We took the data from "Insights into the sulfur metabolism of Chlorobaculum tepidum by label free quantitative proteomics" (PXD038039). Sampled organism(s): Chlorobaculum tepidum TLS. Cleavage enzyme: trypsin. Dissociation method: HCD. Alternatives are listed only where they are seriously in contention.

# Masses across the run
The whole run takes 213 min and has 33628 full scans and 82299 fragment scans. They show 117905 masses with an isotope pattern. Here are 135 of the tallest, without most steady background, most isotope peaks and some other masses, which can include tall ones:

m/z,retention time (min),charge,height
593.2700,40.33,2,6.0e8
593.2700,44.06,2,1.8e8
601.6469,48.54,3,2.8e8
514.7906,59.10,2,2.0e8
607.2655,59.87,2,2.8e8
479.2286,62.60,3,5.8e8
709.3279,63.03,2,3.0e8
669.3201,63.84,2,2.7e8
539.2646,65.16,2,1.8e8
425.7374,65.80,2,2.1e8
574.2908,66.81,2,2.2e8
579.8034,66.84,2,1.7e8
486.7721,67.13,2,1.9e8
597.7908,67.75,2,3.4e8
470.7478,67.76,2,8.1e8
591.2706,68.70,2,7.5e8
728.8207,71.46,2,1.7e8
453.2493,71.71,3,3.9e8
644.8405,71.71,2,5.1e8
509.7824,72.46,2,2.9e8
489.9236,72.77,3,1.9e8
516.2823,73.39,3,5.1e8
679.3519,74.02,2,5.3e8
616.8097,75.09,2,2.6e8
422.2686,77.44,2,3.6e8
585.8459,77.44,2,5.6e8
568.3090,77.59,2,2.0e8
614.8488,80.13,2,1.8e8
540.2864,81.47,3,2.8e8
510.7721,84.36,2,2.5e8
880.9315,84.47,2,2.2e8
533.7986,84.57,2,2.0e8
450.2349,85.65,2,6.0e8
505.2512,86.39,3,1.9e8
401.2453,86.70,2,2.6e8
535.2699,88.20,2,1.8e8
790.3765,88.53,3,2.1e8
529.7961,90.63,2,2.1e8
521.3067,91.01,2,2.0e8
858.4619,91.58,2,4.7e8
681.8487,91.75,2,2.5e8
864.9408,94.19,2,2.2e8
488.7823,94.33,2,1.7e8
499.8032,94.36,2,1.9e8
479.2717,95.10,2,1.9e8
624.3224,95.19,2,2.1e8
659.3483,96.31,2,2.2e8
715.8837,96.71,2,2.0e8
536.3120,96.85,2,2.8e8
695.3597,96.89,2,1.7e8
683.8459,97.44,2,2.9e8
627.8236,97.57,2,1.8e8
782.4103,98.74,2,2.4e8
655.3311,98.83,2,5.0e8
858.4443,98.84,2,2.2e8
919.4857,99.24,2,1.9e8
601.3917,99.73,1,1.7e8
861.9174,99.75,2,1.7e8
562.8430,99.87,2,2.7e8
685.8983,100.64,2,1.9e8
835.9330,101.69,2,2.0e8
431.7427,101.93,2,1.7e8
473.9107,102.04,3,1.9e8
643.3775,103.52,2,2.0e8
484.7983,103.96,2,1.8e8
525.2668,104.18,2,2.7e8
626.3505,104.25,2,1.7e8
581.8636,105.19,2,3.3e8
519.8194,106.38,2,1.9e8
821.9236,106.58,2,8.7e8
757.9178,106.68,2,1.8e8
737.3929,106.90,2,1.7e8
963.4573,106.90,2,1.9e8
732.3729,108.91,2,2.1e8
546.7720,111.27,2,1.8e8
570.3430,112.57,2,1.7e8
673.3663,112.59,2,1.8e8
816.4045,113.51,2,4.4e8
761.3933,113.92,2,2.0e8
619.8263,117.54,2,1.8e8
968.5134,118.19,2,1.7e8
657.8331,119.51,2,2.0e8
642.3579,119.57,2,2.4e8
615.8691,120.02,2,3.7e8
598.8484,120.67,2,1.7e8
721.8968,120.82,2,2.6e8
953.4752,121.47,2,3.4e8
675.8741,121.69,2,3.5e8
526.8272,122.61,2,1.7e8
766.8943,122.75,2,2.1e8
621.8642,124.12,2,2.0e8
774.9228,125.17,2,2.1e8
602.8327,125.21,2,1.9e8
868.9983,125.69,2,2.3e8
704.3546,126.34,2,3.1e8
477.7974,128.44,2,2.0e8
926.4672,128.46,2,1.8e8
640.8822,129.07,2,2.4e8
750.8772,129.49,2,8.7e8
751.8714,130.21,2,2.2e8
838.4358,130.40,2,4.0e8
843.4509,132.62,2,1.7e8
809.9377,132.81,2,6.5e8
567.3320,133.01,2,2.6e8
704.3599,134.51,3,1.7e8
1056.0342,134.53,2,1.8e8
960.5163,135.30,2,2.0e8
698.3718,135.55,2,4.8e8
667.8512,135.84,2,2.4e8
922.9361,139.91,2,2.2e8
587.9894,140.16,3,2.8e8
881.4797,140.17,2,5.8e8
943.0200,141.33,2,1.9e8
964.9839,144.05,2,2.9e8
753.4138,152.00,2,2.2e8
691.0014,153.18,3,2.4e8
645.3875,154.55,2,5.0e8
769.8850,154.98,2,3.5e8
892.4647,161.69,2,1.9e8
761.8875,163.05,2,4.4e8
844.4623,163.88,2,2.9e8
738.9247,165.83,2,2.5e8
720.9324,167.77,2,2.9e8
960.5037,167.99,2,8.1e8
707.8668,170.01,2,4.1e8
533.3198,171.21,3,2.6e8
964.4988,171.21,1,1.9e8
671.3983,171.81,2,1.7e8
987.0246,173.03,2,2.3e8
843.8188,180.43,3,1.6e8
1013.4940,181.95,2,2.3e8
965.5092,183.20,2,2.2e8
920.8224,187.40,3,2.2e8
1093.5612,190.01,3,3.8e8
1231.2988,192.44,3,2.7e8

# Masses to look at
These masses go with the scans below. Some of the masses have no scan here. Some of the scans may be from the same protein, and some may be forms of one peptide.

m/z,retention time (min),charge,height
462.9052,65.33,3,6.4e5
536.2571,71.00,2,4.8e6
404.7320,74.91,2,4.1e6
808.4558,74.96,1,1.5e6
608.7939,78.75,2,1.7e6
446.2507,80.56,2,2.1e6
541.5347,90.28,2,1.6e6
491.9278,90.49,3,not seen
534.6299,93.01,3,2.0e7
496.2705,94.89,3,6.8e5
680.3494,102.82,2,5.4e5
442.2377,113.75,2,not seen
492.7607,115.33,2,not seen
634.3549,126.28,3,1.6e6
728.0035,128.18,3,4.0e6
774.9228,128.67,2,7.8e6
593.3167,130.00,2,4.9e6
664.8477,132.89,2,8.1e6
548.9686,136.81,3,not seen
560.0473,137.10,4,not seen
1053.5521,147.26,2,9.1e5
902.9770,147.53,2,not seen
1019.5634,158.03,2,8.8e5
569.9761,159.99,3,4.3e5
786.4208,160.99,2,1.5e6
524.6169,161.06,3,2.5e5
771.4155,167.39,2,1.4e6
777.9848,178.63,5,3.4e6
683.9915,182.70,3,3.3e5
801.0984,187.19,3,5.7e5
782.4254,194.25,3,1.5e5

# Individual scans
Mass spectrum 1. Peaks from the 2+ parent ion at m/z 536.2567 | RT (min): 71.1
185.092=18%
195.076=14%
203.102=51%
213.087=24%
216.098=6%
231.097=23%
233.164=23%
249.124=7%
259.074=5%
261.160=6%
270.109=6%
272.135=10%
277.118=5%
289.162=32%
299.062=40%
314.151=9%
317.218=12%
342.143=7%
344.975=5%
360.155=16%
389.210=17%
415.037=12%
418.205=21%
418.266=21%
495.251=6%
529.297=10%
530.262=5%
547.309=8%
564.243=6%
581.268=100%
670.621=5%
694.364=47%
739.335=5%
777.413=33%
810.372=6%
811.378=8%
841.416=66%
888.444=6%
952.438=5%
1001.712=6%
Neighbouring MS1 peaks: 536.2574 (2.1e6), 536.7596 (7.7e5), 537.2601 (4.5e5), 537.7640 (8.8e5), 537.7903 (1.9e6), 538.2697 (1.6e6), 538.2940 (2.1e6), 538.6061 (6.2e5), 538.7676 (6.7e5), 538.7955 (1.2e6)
Sequence: ETFIYENR
Confidence in the match: 90%
Assigned peaks: 203.102 a2 | 213.087 b2-H2O | 231.097 b2 | 233.164 internal FI-CO | 249.124 internal TF | 261.160 internal FI | 272.135 y2-NH3 | 289.162 y2 | 360.155 b3-H2O | 418.205 y3 | 564.243 y4-NH3 | 581.268 y4 | 841.416 y6

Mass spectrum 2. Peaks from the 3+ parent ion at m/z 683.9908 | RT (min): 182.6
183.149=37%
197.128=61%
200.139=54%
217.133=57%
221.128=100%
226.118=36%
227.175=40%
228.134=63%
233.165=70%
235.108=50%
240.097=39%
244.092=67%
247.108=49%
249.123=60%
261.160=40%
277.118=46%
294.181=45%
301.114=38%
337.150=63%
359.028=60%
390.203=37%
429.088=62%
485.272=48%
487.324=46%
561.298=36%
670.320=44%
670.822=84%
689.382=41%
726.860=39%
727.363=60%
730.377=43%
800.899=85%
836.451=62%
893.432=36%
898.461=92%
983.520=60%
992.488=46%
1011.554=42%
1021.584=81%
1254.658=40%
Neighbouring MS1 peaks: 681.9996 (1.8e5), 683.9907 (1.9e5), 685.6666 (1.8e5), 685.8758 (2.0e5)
Sequence: EYDQWFTPFFSDGLLGK
Confidence in the match: 90%
Assigned peaks: 487.324 y5 | 689.382 y7 | 836.451 y8 | 983.520 y9

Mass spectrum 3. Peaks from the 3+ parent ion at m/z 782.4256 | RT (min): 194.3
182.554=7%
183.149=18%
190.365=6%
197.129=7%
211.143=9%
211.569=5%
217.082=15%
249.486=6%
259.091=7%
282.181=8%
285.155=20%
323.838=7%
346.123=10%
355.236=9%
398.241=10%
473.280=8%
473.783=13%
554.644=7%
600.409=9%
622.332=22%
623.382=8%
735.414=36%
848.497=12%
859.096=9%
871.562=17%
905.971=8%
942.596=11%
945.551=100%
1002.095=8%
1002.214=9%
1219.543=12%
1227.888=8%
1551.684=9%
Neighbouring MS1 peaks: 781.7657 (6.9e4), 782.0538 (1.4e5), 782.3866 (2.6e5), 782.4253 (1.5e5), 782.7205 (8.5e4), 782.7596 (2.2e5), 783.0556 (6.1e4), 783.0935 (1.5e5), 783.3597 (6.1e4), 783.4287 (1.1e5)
Sequence: NGLLLDYGDEEALASALQLLVK
Confidence in the match: 90%
Assigned peaks: 285.155 b3 | 398.241 b4 | 600.409 y5 | 871.562 y8 | 942.596 y9 | 1219.543 b11

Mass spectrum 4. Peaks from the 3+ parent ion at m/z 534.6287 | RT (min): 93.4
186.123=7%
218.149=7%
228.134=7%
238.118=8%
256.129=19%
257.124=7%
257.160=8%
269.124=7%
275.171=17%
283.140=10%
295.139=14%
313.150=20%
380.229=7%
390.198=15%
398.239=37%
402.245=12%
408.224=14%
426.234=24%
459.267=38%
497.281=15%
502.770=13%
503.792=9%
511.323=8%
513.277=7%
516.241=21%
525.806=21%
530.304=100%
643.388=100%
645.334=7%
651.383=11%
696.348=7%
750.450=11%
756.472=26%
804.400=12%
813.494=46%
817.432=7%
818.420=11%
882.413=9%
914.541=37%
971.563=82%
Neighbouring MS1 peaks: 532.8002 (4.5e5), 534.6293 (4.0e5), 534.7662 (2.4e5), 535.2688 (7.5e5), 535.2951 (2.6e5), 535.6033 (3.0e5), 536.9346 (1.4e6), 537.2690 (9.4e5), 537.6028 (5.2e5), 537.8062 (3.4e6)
Sequence: KLSEQHEVSLIYR
Confidence in the match: 60%
Assigned peaks: 651.383 y5 | 750.450 y6

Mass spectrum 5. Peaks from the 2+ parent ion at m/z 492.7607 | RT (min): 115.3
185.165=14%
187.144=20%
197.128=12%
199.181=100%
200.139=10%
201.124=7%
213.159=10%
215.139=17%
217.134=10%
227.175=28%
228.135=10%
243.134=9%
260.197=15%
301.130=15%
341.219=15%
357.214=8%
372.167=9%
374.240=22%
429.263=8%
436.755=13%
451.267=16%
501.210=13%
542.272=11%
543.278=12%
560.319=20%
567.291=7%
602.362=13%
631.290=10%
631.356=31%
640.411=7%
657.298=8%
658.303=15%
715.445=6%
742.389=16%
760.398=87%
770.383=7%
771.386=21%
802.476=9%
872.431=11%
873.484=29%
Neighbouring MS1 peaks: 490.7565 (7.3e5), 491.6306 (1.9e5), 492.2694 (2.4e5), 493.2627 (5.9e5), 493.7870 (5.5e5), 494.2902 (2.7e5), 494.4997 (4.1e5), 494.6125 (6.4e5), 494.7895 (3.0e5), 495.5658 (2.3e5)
Sequence: LTLDYFGR
Confidence in the match: 90%
Assigned peaks: 187.144 a2 | 197.128 b2-H2O | 215.139 b2 | 542.272 y4 | 657.298 y5 | 770.383 y6

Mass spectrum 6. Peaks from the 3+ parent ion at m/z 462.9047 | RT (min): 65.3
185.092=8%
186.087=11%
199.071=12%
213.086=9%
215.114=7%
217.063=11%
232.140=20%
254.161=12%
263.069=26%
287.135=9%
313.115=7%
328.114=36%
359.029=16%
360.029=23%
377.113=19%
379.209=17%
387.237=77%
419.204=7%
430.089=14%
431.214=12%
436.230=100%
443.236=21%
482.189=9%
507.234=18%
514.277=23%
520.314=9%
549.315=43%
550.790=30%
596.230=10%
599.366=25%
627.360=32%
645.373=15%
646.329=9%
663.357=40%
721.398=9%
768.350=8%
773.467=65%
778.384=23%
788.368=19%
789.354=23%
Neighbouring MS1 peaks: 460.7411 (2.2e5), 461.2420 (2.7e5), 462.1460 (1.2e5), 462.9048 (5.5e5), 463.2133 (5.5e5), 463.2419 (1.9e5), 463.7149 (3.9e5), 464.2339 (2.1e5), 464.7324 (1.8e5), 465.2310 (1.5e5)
Sequence: GGATPDDPRPYLK
Confidence in the match: 90%
Assigned peaks: 186.087 b3 | 287.135 b4 | 328.114 internal PDD | 387.237 y6++ | 514.277 internal PRPY | 520.314 y4 | 550.790 y9++ | 596.230 b7-H2O | 627.360 internal PRPYL | 773.467 y6
Likely also present: M[Oxidation]DNLGFGR/2 at m/z 463.21, with 232.140 y2 | 263.069 b2 | 377.113 b3 | 379.209 y3 | 436.230 y4 | 549.315 y5 | 663.357 y6 | 778.384 y7

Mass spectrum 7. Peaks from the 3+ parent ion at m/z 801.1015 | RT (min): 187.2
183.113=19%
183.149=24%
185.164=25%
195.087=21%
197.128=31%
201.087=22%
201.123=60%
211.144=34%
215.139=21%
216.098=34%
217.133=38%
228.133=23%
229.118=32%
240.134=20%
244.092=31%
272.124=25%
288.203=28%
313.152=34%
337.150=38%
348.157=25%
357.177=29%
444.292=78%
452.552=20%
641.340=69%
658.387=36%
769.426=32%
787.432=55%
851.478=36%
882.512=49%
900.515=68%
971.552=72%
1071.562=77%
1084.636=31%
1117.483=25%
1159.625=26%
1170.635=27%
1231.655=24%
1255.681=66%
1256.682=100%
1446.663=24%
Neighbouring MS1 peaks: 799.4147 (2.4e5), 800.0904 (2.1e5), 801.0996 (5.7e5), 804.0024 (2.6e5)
Sequence: SFIHGVPLYGVM[Oxidation]IALEVDGVLR
Confidence in the match: 98%
Assigned peaks: 183.149 internal PL-CO | 195.087 internal HG | 197.128 internal VP | 201.123 internal EV-CO | 211.144 internal PL | 229.118 internal EV | 272.124 internal VDG | 288.203 y2 | 444.292 y4 | 641.340 b6 | 658.387 y6 | 769.426 y7-H2O | 787.432 y7 | 851.478 b8 | 882.512 y8-H2O | 900.515 y8 | 971.552 y9 | 1071.562 b10 | 1084.636 y10 | 1170.635 b11

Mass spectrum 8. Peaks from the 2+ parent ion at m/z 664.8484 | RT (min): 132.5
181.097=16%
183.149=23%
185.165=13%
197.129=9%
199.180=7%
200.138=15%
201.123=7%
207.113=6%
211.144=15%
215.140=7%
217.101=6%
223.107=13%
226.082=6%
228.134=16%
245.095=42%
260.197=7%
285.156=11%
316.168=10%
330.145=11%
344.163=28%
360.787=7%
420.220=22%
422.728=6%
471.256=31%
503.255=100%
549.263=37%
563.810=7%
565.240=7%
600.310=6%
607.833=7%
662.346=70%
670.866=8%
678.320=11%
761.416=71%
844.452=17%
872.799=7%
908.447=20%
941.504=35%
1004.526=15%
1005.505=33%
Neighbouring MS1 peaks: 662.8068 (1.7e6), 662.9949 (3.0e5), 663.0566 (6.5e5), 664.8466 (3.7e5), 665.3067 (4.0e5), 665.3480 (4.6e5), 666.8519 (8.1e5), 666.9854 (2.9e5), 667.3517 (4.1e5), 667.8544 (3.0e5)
Sequence: unidentified

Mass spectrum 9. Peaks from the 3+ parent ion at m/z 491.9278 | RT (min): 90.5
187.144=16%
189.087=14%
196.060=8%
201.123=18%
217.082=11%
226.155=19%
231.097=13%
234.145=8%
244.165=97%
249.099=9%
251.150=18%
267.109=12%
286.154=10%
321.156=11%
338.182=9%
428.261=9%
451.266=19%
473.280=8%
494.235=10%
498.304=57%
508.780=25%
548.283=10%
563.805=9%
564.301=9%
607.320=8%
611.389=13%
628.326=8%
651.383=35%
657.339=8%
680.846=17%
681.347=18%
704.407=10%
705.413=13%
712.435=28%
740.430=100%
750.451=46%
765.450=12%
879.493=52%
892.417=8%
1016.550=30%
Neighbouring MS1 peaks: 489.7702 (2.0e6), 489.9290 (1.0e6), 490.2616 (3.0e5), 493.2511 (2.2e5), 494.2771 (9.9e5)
Sequence: LSEQHEVSLIYR
Confidence in the match: 99%
Assigned peaks: 201.123 b2 | 321.156 y2-NH3 | 338.182 y2 | 451.266 y3 | 494.235 internal QHEV | 508.780 y8++ | 563.805 y9-H2O++ | 564.301 y9-NH3++ | 628.326 y10-H2O++ | 651.383 y5 | 680.846 y11++ | 681.347 y11++ M+1 | 750.451 y6 | 879.493 y7 | 892.417 b8-H2O | 1016.550 y8

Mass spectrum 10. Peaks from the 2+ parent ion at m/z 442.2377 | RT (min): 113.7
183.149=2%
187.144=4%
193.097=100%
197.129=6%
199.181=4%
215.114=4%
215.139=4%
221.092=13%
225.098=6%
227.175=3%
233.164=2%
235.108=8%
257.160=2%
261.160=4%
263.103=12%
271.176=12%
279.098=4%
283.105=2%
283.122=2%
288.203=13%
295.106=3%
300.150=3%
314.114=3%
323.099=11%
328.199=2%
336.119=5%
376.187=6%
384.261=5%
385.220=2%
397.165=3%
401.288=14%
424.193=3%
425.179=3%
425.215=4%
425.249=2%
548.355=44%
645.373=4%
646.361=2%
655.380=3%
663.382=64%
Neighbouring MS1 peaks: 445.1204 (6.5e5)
Sequence: GYDFLIR
Confidence in the match: 99%
Assigned peaks: 193.097 a2 | 199.181 internal LI-CO | 221.092 b2 | 227.175 internal LI | 233.164 internal FL-CO | 235.108 internal DF-CO | 261.160 internal FL | 263.103 internal DF | 271.176 y2-NH3 | 279.098 internal YD | 288.203 y2 | 336.119 b3 | 376.187 internal DFL | 384.261 y3-NH3 | 401.288 y3 | 548.355 y4 | 645.373 y5-H2O | 646.361 y5-NH3 | 663.382 y5

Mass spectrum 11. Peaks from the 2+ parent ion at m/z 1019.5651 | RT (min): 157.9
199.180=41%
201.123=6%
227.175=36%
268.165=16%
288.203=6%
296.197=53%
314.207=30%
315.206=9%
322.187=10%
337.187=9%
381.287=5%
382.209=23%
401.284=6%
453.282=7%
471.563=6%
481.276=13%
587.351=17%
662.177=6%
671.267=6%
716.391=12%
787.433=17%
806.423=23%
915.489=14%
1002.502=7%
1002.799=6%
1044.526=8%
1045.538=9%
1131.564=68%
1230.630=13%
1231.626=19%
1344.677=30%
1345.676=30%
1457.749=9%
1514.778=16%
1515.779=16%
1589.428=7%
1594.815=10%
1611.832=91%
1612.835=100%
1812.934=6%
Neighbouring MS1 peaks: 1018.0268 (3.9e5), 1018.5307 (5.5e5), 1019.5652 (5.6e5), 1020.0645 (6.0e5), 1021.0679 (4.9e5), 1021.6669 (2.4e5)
Sequence: LISLPGLNVSEQAEGEIIR
Confidence in the match: 99%
Assigned peaks: 199.180 a2 | 201.123 internal IS | 227.175 b2 | 268.165 internal LPG | 288.203 y2 | 296.197 b3-H2O | 314.207 b3 | 382.209 internal PGLN | 401.284 y3 | 481.276 internal PGLNV | 587.351 y5 | 716.391 y6 | 787.433 y7 | 806.423 y15++ | 915.489 y8 | 1044.526 y9 | 1045.538 y9 M+1 | 1131.564 y10 | 1230.630 y11 | 1231.626 y11 M+1 | 1344.677 y12 | 1345.676 y12 M+1 | 1457.749 y13 | 1514.778 y14 | 1515.779 y14 M+1 | 1594.815 y15-NH3 | 1611.832 y15 | 1612.835 y15 M+1

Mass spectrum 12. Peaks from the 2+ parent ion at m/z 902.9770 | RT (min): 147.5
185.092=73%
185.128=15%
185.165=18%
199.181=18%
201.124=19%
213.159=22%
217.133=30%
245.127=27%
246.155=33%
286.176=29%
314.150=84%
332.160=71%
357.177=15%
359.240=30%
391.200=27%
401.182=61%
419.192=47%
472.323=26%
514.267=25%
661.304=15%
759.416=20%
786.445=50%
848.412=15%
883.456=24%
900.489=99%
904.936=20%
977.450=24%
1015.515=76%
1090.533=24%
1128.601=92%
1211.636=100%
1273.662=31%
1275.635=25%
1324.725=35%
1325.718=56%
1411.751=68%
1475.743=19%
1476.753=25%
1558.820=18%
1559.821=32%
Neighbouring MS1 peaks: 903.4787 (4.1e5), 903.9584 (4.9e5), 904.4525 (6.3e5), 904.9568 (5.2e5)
Sequence: SM[Oxidation]GEALIEAIGKGERAR with an M+1 precursor
Confidence in the match: 30%
Assigned peaks: 246.155 y2 | 514.267 y4-NH3 | 1273.662 b13 | 1558.820 b15 | 1559.821 b15 M+1

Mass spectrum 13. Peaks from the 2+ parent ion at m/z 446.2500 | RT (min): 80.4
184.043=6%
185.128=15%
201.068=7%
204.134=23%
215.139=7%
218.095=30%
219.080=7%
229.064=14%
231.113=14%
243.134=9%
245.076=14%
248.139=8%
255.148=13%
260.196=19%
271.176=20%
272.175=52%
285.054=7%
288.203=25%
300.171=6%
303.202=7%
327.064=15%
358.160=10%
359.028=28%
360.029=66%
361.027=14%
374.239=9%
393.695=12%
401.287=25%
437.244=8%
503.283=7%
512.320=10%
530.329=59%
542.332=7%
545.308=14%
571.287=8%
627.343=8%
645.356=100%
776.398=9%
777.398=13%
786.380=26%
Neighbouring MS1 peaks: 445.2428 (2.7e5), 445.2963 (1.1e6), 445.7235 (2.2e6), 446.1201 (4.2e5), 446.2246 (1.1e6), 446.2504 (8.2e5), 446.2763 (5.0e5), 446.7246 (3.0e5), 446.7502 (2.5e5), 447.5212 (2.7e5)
Sequence: QFLEAVGK
Confidence in the match: 90%
Assigned peaks: 204.134 y2 | 248.139 a2 | 300.171 y6-NH3++ | 303.202 y3 | 374.239 y4 | 437.244 prec-H2O++ | 503.283 y5 | 571.287 b5-H2O
Likely also present: NMDEILR/2 at m/z 445.72, with 288.203 y2 | 401.287 y3 | 530.329 y4 | 645.356 y5 | 776.398 y6

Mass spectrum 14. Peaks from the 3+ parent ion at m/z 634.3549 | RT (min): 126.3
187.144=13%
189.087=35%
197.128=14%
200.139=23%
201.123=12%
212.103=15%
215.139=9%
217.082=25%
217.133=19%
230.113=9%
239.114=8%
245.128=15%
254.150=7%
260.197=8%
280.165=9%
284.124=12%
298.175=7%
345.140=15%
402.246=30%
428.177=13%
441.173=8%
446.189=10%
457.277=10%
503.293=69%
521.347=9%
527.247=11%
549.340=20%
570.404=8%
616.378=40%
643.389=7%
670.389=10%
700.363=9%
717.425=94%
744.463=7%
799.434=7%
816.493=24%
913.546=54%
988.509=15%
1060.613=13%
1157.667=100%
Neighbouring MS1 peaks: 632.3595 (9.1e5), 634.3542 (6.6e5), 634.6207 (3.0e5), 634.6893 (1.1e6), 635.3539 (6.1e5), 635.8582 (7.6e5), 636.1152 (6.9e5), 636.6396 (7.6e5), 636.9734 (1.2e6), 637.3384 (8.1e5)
Sequence: SEQTVAKPFPVTITGLGR
Confidence in the match: 99%
Assigned peaks: 187.144 internal TI-CO | 189.087 a2 | 197.128 internal PV | 200.139 internal AK | 201.123 internal TV | 212.103 internal QT-H2O | 215.139 internal TI | 217.082 b2 | 217.133 internal PF-CO | 230.113 internal QT | 245.128 internal PF | 280.165 internal PVT-H2O | 298.175 internal PVT | 345.140 b3 | 402.246 y4 | 428.177 b4-H2O | 446.189 b4 | 457.277 y9++ | 503.293 y5 | 527.247 b5-H2O | 616.378 y6 | 643.389 y12++ | 670.389 y13-NH3++ | 717.425 y7 | 816.493 y8 | 913.546 y9 | 988.509 b9 | 1060.613 y10 | 1157.667 y11

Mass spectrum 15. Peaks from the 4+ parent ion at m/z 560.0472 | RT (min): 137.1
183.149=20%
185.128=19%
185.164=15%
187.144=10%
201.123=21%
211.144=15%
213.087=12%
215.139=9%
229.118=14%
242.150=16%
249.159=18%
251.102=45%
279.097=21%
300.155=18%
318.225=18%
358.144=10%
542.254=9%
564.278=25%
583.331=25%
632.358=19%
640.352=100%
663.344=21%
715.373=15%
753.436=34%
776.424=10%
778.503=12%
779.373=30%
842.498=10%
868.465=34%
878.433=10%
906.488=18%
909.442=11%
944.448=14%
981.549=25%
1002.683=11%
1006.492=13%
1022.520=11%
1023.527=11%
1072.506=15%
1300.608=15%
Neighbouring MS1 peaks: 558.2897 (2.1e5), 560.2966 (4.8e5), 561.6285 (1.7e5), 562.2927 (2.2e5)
Sequence: AIDYLTSHNLQLDIGGTLHR
Confidence in the match: 90%
Assigned peaks: 185.128 b2 | 300.155 b3 | 583.331 y5 | 640.352 y6 | 753.436 y7 | 868.465 y8 | 981.549 y9 | 1023.527 b19-NH3++

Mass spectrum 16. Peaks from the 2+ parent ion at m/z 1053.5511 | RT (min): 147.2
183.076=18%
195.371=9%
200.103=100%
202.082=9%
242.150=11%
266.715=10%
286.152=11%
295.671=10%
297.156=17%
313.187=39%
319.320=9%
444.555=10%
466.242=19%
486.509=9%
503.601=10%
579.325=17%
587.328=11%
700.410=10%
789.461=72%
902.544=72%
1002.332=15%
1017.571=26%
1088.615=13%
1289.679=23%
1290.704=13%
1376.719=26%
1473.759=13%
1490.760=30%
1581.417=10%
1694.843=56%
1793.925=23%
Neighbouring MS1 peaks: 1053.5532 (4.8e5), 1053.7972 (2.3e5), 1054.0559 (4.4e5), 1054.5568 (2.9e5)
Sequence: AQIVGFNSSNADLPILYQR
Confidence in the match: 99%
Assigned peaks: 183.076 b2-NH3 | 200.103 b2 | 202.082 internal NS | 242.150 internal QI | 286.152 y2-NH3 | 313.187 b3 | 466.242 y3 | 579.325 y4 | 789.461 y6 | 902.544 y7 | 1017.571 y8 | 1088.615 y9 | 1289.679 y11 | 1376.719 y12 | 1490.760 y13 | 1694.843 y15 | 1793.925 y16

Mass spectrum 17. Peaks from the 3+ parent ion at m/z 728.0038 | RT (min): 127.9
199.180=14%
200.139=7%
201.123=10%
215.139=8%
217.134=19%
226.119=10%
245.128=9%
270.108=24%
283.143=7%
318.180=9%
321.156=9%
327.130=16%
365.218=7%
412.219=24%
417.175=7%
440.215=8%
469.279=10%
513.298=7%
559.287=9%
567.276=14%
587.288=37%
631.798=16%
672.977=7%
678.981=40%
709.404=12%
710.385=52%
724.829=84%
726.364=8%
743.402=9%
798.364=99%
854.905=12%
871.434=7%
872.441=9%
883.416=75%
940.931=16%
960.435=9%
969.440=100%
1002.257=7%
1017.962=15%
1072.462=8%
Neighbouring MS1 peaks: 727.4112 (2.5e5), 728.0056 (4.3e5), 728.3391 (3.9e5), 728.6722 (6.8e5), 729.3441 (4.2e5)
Sequence: FPGDGLFGEEFNERPSGNGR
Confidence in the match: 99%
Assigned peaks: 217.134 a2 | 245.128 b2 | 270.108 internal PGD | 318.180 internal GLF | 327.130 internal PGDG | 417.175 b4 | 440.215 internal PGDGL | 559.287 a6 | 567.276 y10++ | 587.288 b6 | 631.798 y11++ | 678.981 y19+++ | 724.829 y13++ | 726.364 y7-NH3 | 798.364 b14++ | 854.905 y15++ | 872.441 y8 | 883.416 y16++ | 940.931 y17++ | 960.435 y18-H2O++ | 969.440 y18++ | 1017.962 y19++

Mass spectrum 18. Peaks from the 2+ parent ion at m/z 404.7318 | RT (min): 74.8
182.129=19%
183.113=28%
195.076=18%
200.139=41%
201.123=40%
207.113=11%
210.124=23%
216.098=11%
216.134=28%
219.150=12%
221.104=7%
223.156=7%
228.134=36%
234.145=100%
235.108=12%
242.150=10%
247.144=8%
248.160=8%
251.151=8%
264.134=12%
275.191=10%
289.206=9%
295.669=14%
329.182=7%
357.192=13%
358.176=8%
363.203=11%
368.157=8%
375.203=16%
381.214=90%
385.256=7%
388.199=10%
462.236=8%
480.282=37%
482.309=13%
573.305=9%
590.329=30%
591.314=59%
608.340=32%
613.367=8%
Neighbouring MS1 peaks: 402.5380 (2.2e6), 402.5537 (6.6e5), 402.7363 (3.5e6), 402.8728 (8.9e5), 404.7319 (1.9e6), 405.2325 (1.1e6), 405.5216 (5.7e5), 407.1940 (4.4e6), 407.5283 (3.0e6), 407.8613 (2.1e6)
Sequence: SLQVFSK
Confidence in the match: 99%
Assigned peaks: 183.113 b2-H2O | 200.139 internal QV-CO | 201.123 b2 | 207.113 internal FS-CO | 216.134 y2-H2O | 219.150 internal VF-CO | 228.134 internal QV | 234.145 y2 | 235.108 internal FS | 242.150 internal LQ | 247.144 internal VF | 295.669 y5-H2O++ | 329.182 b3 | 363.203 y3-H2O | 375.203 internal QVF | 381.214 y3 | 462.236 internal QVFS | 480.282 y4 | 590.329 y5-H2O | 591.314 y5-NH3 | 608.340 y5

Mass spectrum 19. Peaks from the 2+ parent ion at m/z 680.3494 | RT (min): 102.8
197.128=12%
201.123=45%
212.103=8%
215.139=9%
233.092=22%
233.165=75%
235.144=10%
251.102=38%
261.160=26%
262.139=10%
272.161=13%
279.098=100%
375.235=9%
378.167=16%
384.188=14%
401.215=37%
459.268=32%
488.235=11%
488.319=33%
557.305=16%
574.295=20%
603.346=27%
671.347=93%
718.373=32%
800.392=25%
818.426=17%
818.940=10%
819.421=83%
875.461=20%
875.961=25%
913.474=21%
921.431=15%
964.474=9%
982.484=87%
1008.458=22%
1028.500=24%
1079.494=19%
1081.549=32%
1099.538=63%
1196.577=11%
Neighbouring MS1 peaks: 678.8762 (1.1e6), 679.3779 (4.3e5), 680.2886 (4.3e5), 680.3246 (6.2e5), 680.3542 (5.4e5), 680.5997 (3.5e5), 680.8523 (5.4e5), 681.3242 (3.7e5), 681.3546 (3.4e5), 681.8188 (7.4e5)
Sequence: FIADLENGVPER
Confidence in the match: 99%
Assigned peaks: 233.165 a2 | 261.160 b2 | 384.188 y3-NH3 | 401.215 y3 | 557.305 y5 | 671.347 y6 | 800.392 y7 | 913.474 y8 | 1028.500 y9 | 1099.538 y10
Likely also present: YDVYTDDLISR/2 at m/z 680.33, with 279.098 b2 | 375.235 y3 | 378.167 b3 | 488.319 y4 | 603.346 y5 | 718.373 y6 | 819.421 y7 | 982.484 y8 | 1081.549 y9 | 1196.577 y10

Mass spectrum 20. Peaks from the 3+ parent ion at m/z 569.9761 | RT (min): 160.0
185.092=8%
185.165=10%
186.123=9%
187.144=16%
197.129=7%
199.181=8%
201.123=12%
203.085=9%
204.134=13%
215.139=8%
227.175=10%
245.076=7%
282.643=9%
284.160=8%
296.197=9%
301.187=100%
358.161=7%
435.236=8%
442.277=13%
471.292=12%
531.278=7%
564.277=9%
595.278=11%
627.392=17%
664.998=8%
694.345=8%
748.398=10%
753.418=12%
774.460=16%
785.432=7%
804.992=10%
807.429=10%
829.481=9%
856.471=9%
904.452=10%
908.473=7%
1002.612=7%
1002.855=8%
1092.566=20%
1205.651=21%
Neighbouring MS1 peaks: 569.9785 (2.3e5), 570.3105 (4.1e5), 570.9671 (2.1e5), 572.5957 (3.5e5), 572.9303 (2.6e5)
Sequence: AMPSLHELASSLGIPGK
Confidence in the match: 90%
Assigned peaks: 186.123 y2-H2O | 203.085 b2 | 204.134 y2 | 284.160 y3-NH3 | 301.187 y3 | 435.236 internal PSLH | 471.292 y5 | 564.277 internal PSLHE | 753.418 y15++ | 829.481 y9

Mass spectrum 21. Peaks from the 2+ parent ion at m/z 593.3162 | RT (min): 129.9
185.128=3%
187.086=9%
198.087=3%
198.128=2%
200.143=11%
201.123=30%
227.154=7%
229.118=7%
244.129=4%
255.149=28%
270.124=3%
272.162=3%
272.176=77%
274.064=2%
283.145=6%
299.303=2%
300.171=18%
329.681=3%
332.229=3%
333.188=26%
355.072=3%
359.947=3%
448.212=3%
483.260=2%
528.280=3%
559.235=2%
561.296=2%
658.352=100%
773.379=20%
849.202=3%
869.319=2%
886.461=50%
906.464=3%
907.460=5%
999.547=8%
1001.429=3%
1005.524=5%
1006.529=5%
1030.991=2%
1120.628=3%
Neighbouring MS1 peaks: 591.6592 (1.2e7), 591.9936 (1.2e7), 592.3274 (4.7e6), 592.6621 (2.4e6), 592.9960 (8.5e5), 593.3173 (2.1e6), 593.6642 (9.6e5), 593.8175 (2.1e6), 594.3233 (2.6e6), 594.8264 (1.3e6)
Sequence: WIIDPIDGTR
Confidence in the match: 99%
Assigned peaks: 201.123 internal ID-CO | 229.118 internal ID | 272.176 a2 | 300.171 b2 | 329.681 y6++ | 333.188 y3 | 448.212 y4 | 528.280 b4 | 561.296 y5 | 658.352 y6 | 773.379 y7 | 886.461 y8 | 999.547 y9

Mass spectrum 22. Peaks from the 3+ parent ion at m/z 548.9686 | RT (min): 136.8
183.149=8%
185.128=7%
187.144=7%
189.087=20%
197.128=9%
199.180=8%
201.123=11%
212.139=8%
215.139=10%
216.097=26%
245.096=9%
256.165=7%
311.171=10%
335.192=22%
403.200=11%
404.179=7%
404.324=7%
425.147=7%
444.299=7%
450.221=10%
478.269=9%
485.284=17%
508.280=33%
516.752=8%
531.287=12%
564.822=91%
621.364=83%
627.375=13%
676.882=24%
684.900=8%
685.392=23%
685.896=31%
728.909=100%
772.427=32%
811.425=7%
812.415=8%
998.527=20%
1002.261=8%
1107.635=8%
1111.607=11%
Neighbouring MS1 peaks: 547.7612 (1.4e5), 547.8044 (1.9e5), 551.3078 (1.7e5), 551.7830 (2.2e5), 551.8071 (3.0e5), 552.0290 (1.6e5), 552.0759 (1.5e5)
Sequence: TSSQIIAELEELRR
Confidence in the match: 99%
Assigned peaks: 185.128 internal IA | 189.087 b2 | 216.097 internal SQ | 404.179 b4 | 444.299 y3 | 508.280 y8++ | 564.822 y9++ | 621.364 y10++ | 676.882 y11-NH3++ | 685.392 y11++ | 685.896 y11++ M+1 | 728.909 y12++ | 772.427 y13++ | 812.415 b8-H2O | 998.527 y8-NH3 | 1111.607 y9-NH3

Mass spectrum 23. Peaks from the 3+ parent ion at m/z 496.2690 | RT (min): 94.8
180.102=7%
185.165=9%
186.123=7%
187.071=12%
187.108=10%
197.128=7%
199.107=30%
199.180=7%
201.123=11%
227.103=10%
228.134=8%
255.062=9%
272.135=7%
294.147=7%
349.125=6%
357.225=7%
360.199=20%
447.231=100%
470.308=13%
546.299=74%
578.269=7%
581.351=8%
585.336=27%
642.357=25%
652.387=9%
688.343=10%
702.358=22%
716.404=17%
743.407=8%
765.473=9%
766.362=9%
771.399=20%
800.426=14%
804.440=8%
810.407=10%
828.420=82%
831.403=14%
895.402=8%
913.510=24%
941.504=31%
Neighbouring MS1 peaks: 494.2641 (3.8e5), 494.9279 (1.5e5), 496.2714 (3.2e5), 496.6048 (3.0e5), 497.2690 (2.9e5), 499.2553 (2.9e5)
Sequence: RSIIDGEGLVSANR
Confidence in the match: 99%
Assigned peaks: 187.071 internal GE | 187.108 internal VS | 201.123 internal SI | 272.135 y2-NH3 | 357.225 b3 | 360.199 y3 | 447.231 y4 | 470.308 b4 | 546.299 y5 | 585.336 b5 | 642.357 b6 | 716.404 y7 | 743.407 a7 | 771.399 b7 | 800.426 a8 | 810.407 b8-H2O | 828.420 b8 | 913.510 a9 | 941.504 b9

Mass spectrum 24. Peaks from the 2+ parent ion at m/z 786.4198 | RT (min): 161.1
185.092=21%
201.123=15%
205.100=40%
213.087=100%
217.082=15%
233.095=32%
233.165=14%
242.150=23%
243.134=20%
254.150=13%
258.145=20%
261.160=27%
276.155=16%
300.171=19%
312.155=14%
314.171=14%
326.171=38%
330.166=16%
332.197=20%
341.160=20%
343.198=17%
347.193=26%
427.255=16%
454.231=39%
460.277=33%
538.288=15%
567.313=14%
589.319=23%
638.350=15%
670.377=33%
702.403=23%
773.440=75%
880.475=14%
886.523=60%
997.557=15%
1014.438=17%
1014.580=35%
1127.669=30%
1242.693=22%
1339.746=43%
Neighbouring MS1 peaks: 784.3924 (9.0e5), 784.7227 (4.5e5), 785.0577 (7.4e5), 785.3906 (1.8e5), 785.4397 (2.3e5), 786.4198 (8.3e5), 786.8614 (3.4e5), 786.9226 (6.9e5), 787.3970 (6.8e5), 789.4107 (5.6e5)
Sequence: MTPDLQLALELAEK
Confidence in the match: 99%
Assigned peaks: 185.092 internal PD-CO | 205.100 a2 | 213.087 internal PD | 233.095 b2 | 242.150 internal LQ | 243.134 internal LE | 258.145 y2-H2O | 276.155 y2 | 314.171 internal ALE | 326.171 internal PDL | 330.166 y3-NH3 | 347.193 y3 | 427.255 internal LALE | 454.231 internal PDLQ | 460.277 y4 | 567.313 internal PDLQL | 589.319 y5 | 638.350 internal PDLQLA | 670.377 y12++ | 702.403 y6 | 773.440 y7 | 886.523 y8 | 997.557 y9-NH3 | 1014.580 y9 | 1127.669 y10 | 1242.693 y11 | 1339.746 y12

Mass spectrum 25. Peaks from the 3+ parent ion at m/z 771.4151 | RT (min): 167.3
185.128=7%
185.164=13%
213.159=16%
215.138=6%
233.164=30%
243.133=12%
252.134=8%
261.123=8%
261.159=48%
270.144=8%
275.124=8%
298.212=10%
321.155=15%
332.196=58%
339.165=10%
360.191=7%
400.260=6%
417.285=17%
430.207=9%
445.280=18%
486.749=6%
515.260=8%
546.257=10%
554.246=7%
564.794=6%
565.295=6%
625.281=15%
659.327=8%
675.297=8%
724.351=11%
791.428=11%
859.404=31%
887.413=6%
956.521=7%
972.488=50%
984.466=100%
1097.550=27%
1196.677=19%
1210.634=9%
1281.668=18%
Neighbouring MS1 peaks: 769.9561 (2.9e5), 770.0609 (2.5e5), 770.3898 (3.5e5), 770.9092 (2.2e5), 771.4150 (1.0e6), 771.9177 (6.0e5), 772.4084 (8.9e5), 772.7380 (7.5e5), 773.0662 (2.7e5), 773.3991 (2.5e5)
Sequence: IVLVQEGM[Oxidation]TEPETILFHLAR
Confidence in the match: 60%
Assigned peaks: 185.164 a2 | 213.159 b2 | 1196.677 y10
Likely also present: FLAIIPYVADEYK/2 at m/z 771.42, with 261.159 b2 | 332.196 b3 | 445.280 b4 | 554.246 y4 | 625.281 y5 | 724.351 y6 | 887.413 y7 | 984.466 y8 | 1097.550 y9 | 1210.634 y10 | 1281.668 y11

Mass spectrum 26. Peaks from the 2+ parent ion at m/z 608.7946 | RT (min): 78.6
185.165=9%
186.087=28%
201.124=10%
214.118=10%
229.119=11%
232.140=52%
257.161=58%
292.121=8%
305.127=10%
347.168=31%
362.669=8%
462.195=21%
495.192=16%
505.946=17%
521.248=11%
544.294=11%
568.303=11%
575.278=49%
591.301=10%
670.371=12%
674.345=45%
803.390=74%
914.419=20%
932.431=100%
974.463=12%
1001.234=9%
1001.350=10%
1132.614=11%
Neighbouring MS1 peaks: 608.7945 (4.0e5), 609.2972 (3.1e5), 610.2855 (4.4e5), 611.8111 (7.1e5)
Sequence: AGGVEEVIDDGR
Confidence in the match: 99%
Assigned peaks: 186.087 b3 | 201.124 internal VE-CO | 214.118 internal GGV | 229.119 internal VE | 232.140 y2 | 347.168 y3 | 462.195 y4 | 575.278 y5 | 674.345 y6 | 803.390 y7 | 914.419 y8-H2O | 932.431 y8

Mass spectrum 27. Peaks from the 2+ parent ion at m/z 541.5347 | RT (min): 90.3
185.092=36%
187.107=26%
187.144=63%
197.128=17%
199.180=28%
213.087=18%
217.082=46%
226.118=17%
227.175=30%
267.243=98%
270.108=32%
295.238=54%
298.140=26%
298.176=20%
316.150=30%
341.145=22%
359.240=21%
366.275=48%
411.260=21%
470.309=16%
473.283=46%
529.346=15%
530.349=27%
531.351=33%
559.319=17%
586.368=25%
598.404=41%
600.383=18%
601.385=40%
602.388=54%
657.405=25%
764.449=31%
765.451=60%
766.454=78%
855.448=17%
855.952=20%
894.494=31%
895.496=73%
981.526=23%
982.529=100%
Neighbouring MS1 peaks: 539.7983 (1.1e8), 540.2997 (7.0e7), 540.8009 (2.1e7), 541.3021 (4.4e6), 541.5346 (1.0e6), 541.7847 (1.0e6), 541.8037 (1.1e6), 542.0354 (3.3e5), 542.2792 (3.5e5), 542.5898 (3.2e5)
Sequence: not identified

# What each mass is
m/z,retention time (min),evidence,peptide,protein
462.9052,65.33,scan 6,GGATPDDPRPYLK,Predicted 3'-5' exonuclease PolB-like domain-containing protein (Q8KBU0)
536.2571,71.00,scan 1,ETFIYENR,UDP-N-acetyl glucosamine 2-epimerase (Q8KDA0)
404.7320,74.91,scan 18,SLQVFSK,imp
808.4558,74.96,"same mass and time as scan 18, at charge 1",SLQVFSK,imp
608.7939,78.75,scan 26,AGGVEEVIDDGR,Glycosyl transferase (Q8KFU5)
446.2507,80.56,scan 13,QFLEAVGK,Predicted 3'-5' exonuclease PolB-like domain-containing protein (Q8KBU0)
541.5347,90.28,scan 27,unassigned,-
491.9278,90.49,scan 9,LSEQHEVSLIYR,Glycosyl transferase (Q8KFU5)
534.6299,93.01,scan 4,KLSEQHEVSLIYR (uncertain),"Glycosyl transferase (Q8KFU5), if the peptide is right"
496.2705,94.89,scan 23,RSIIDGEGLVSANR,imp
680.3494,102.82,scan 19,FIADLENGVPER,BchE/P-methylase family protein (Q8KB86)
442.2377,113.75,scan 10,GYDFLIR,Glycosyl transferase (Q8KFU5)
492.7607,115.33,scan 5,LTLDYFGR,imp
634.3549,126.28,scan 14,SEQTVAKPFPVTITGLGR,Glycosyl transferase (Q8KFU5)
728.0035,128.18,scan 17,FPGDGLFGEEFNERPSGNGR,imp
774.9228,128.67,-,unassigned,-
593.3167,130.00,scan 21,WIIDPIDGTR,imp
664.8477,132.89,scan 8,unassigned,-
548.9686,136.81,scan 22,TSSQIIAELEELRR,BchE/P-methylase family protein (Q8KB86)
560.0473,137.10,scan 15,AIDYLTSHNLQLDIGGTLHR,UDP-N-acetyl glucosamine 2-epimerase (Q8KDA0)
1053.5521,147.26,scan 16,AQIVGFNSSNADLPILYQR,Predicted 3'-5' exonuclease PolB-like domain-containing protein (Q8KBU0)
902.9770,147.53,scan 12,SM[Oxidation]GEALIEAIGKGERAR with an M+1 precursor (only a guess),"imp, if the peptide is right"
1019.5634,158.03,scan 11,LISLPGLNVSEQAEGEIIR,Predicted 3'-5' exonuclease PolB-like domain-containing protein (Q8KBU0)
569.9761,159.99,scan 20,AMPSLHELASSLGIPGK,Predicted 3'-5' exonuclease PolB-like domain-containing protein (Q8KBU0)
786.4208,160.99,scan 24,MTPDLQLALELAEK,imp
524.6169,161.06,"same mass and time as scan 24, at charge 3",MTPDLQLALELAEK,imp
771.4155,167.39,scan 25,IVLVQEGM[Oxidation]TEPETILFHLAR (uncertain),"UDP-N-acetyl glucosamine 2-epimerase (Q8KDA0), if the peptide is right"
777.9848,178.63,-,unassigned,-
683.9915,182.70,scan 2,EYDQWFTPFFSDGLLGK,UDP-N-acetyl glucosamine 2-epimerase (Q8KDA0)
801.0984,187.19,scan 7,SFIHGVPLYGVM[Oxidation]IALEVDGVLR,imp
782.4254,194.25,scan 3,NGLLLDYGDEEALASALQLLVK,Glycosyl transferase (Q8KFU5)

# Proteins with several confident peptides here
- Scans 1, 2 and 15: 3 peptides of UDP-N-acetyl glucosamine 2-epimerase (CT1154, Q8KDA0). These scans cover residues 27-43, 63-82 and 201-208 of its 318 residues. Scan 25 may belong here too.
- Scans 3, 9, 10, 14 and 26: 5 peptides of Glycosyl transferase (CT0226, Q8KFU5). These scans cover residues 6-17, 145-162, 168-174 and 262-295 of its 335 residues. Scan 4 may belong here too.
- Scans 5, 7, 17, 18, 21, 23 and 24: 7 peptides of Histidinol-phosphatase (imp, Q8KCJ1). These scans cover residues 3-16, 20-27, 29-35, 60-79, 81-112 and 231-244 of its 261 residues. Scan 12 may belong here too.
- Scans 6, 11, 13, 16 and 20: 5 peptides of Predicted 3'-5' exonuclease PolB-like domain-containing protein (CT1692, Q8KBU0). These scans cover residues 46-58, 83-109, 112-130 and 175-191 of its 274 residues.
- Scans 19 and 22: 2 peptides of BchE/P-methylase family protein (CT1903, Q8KB86). These scans cover residues 127-138 and 196-209 of its 500 residues.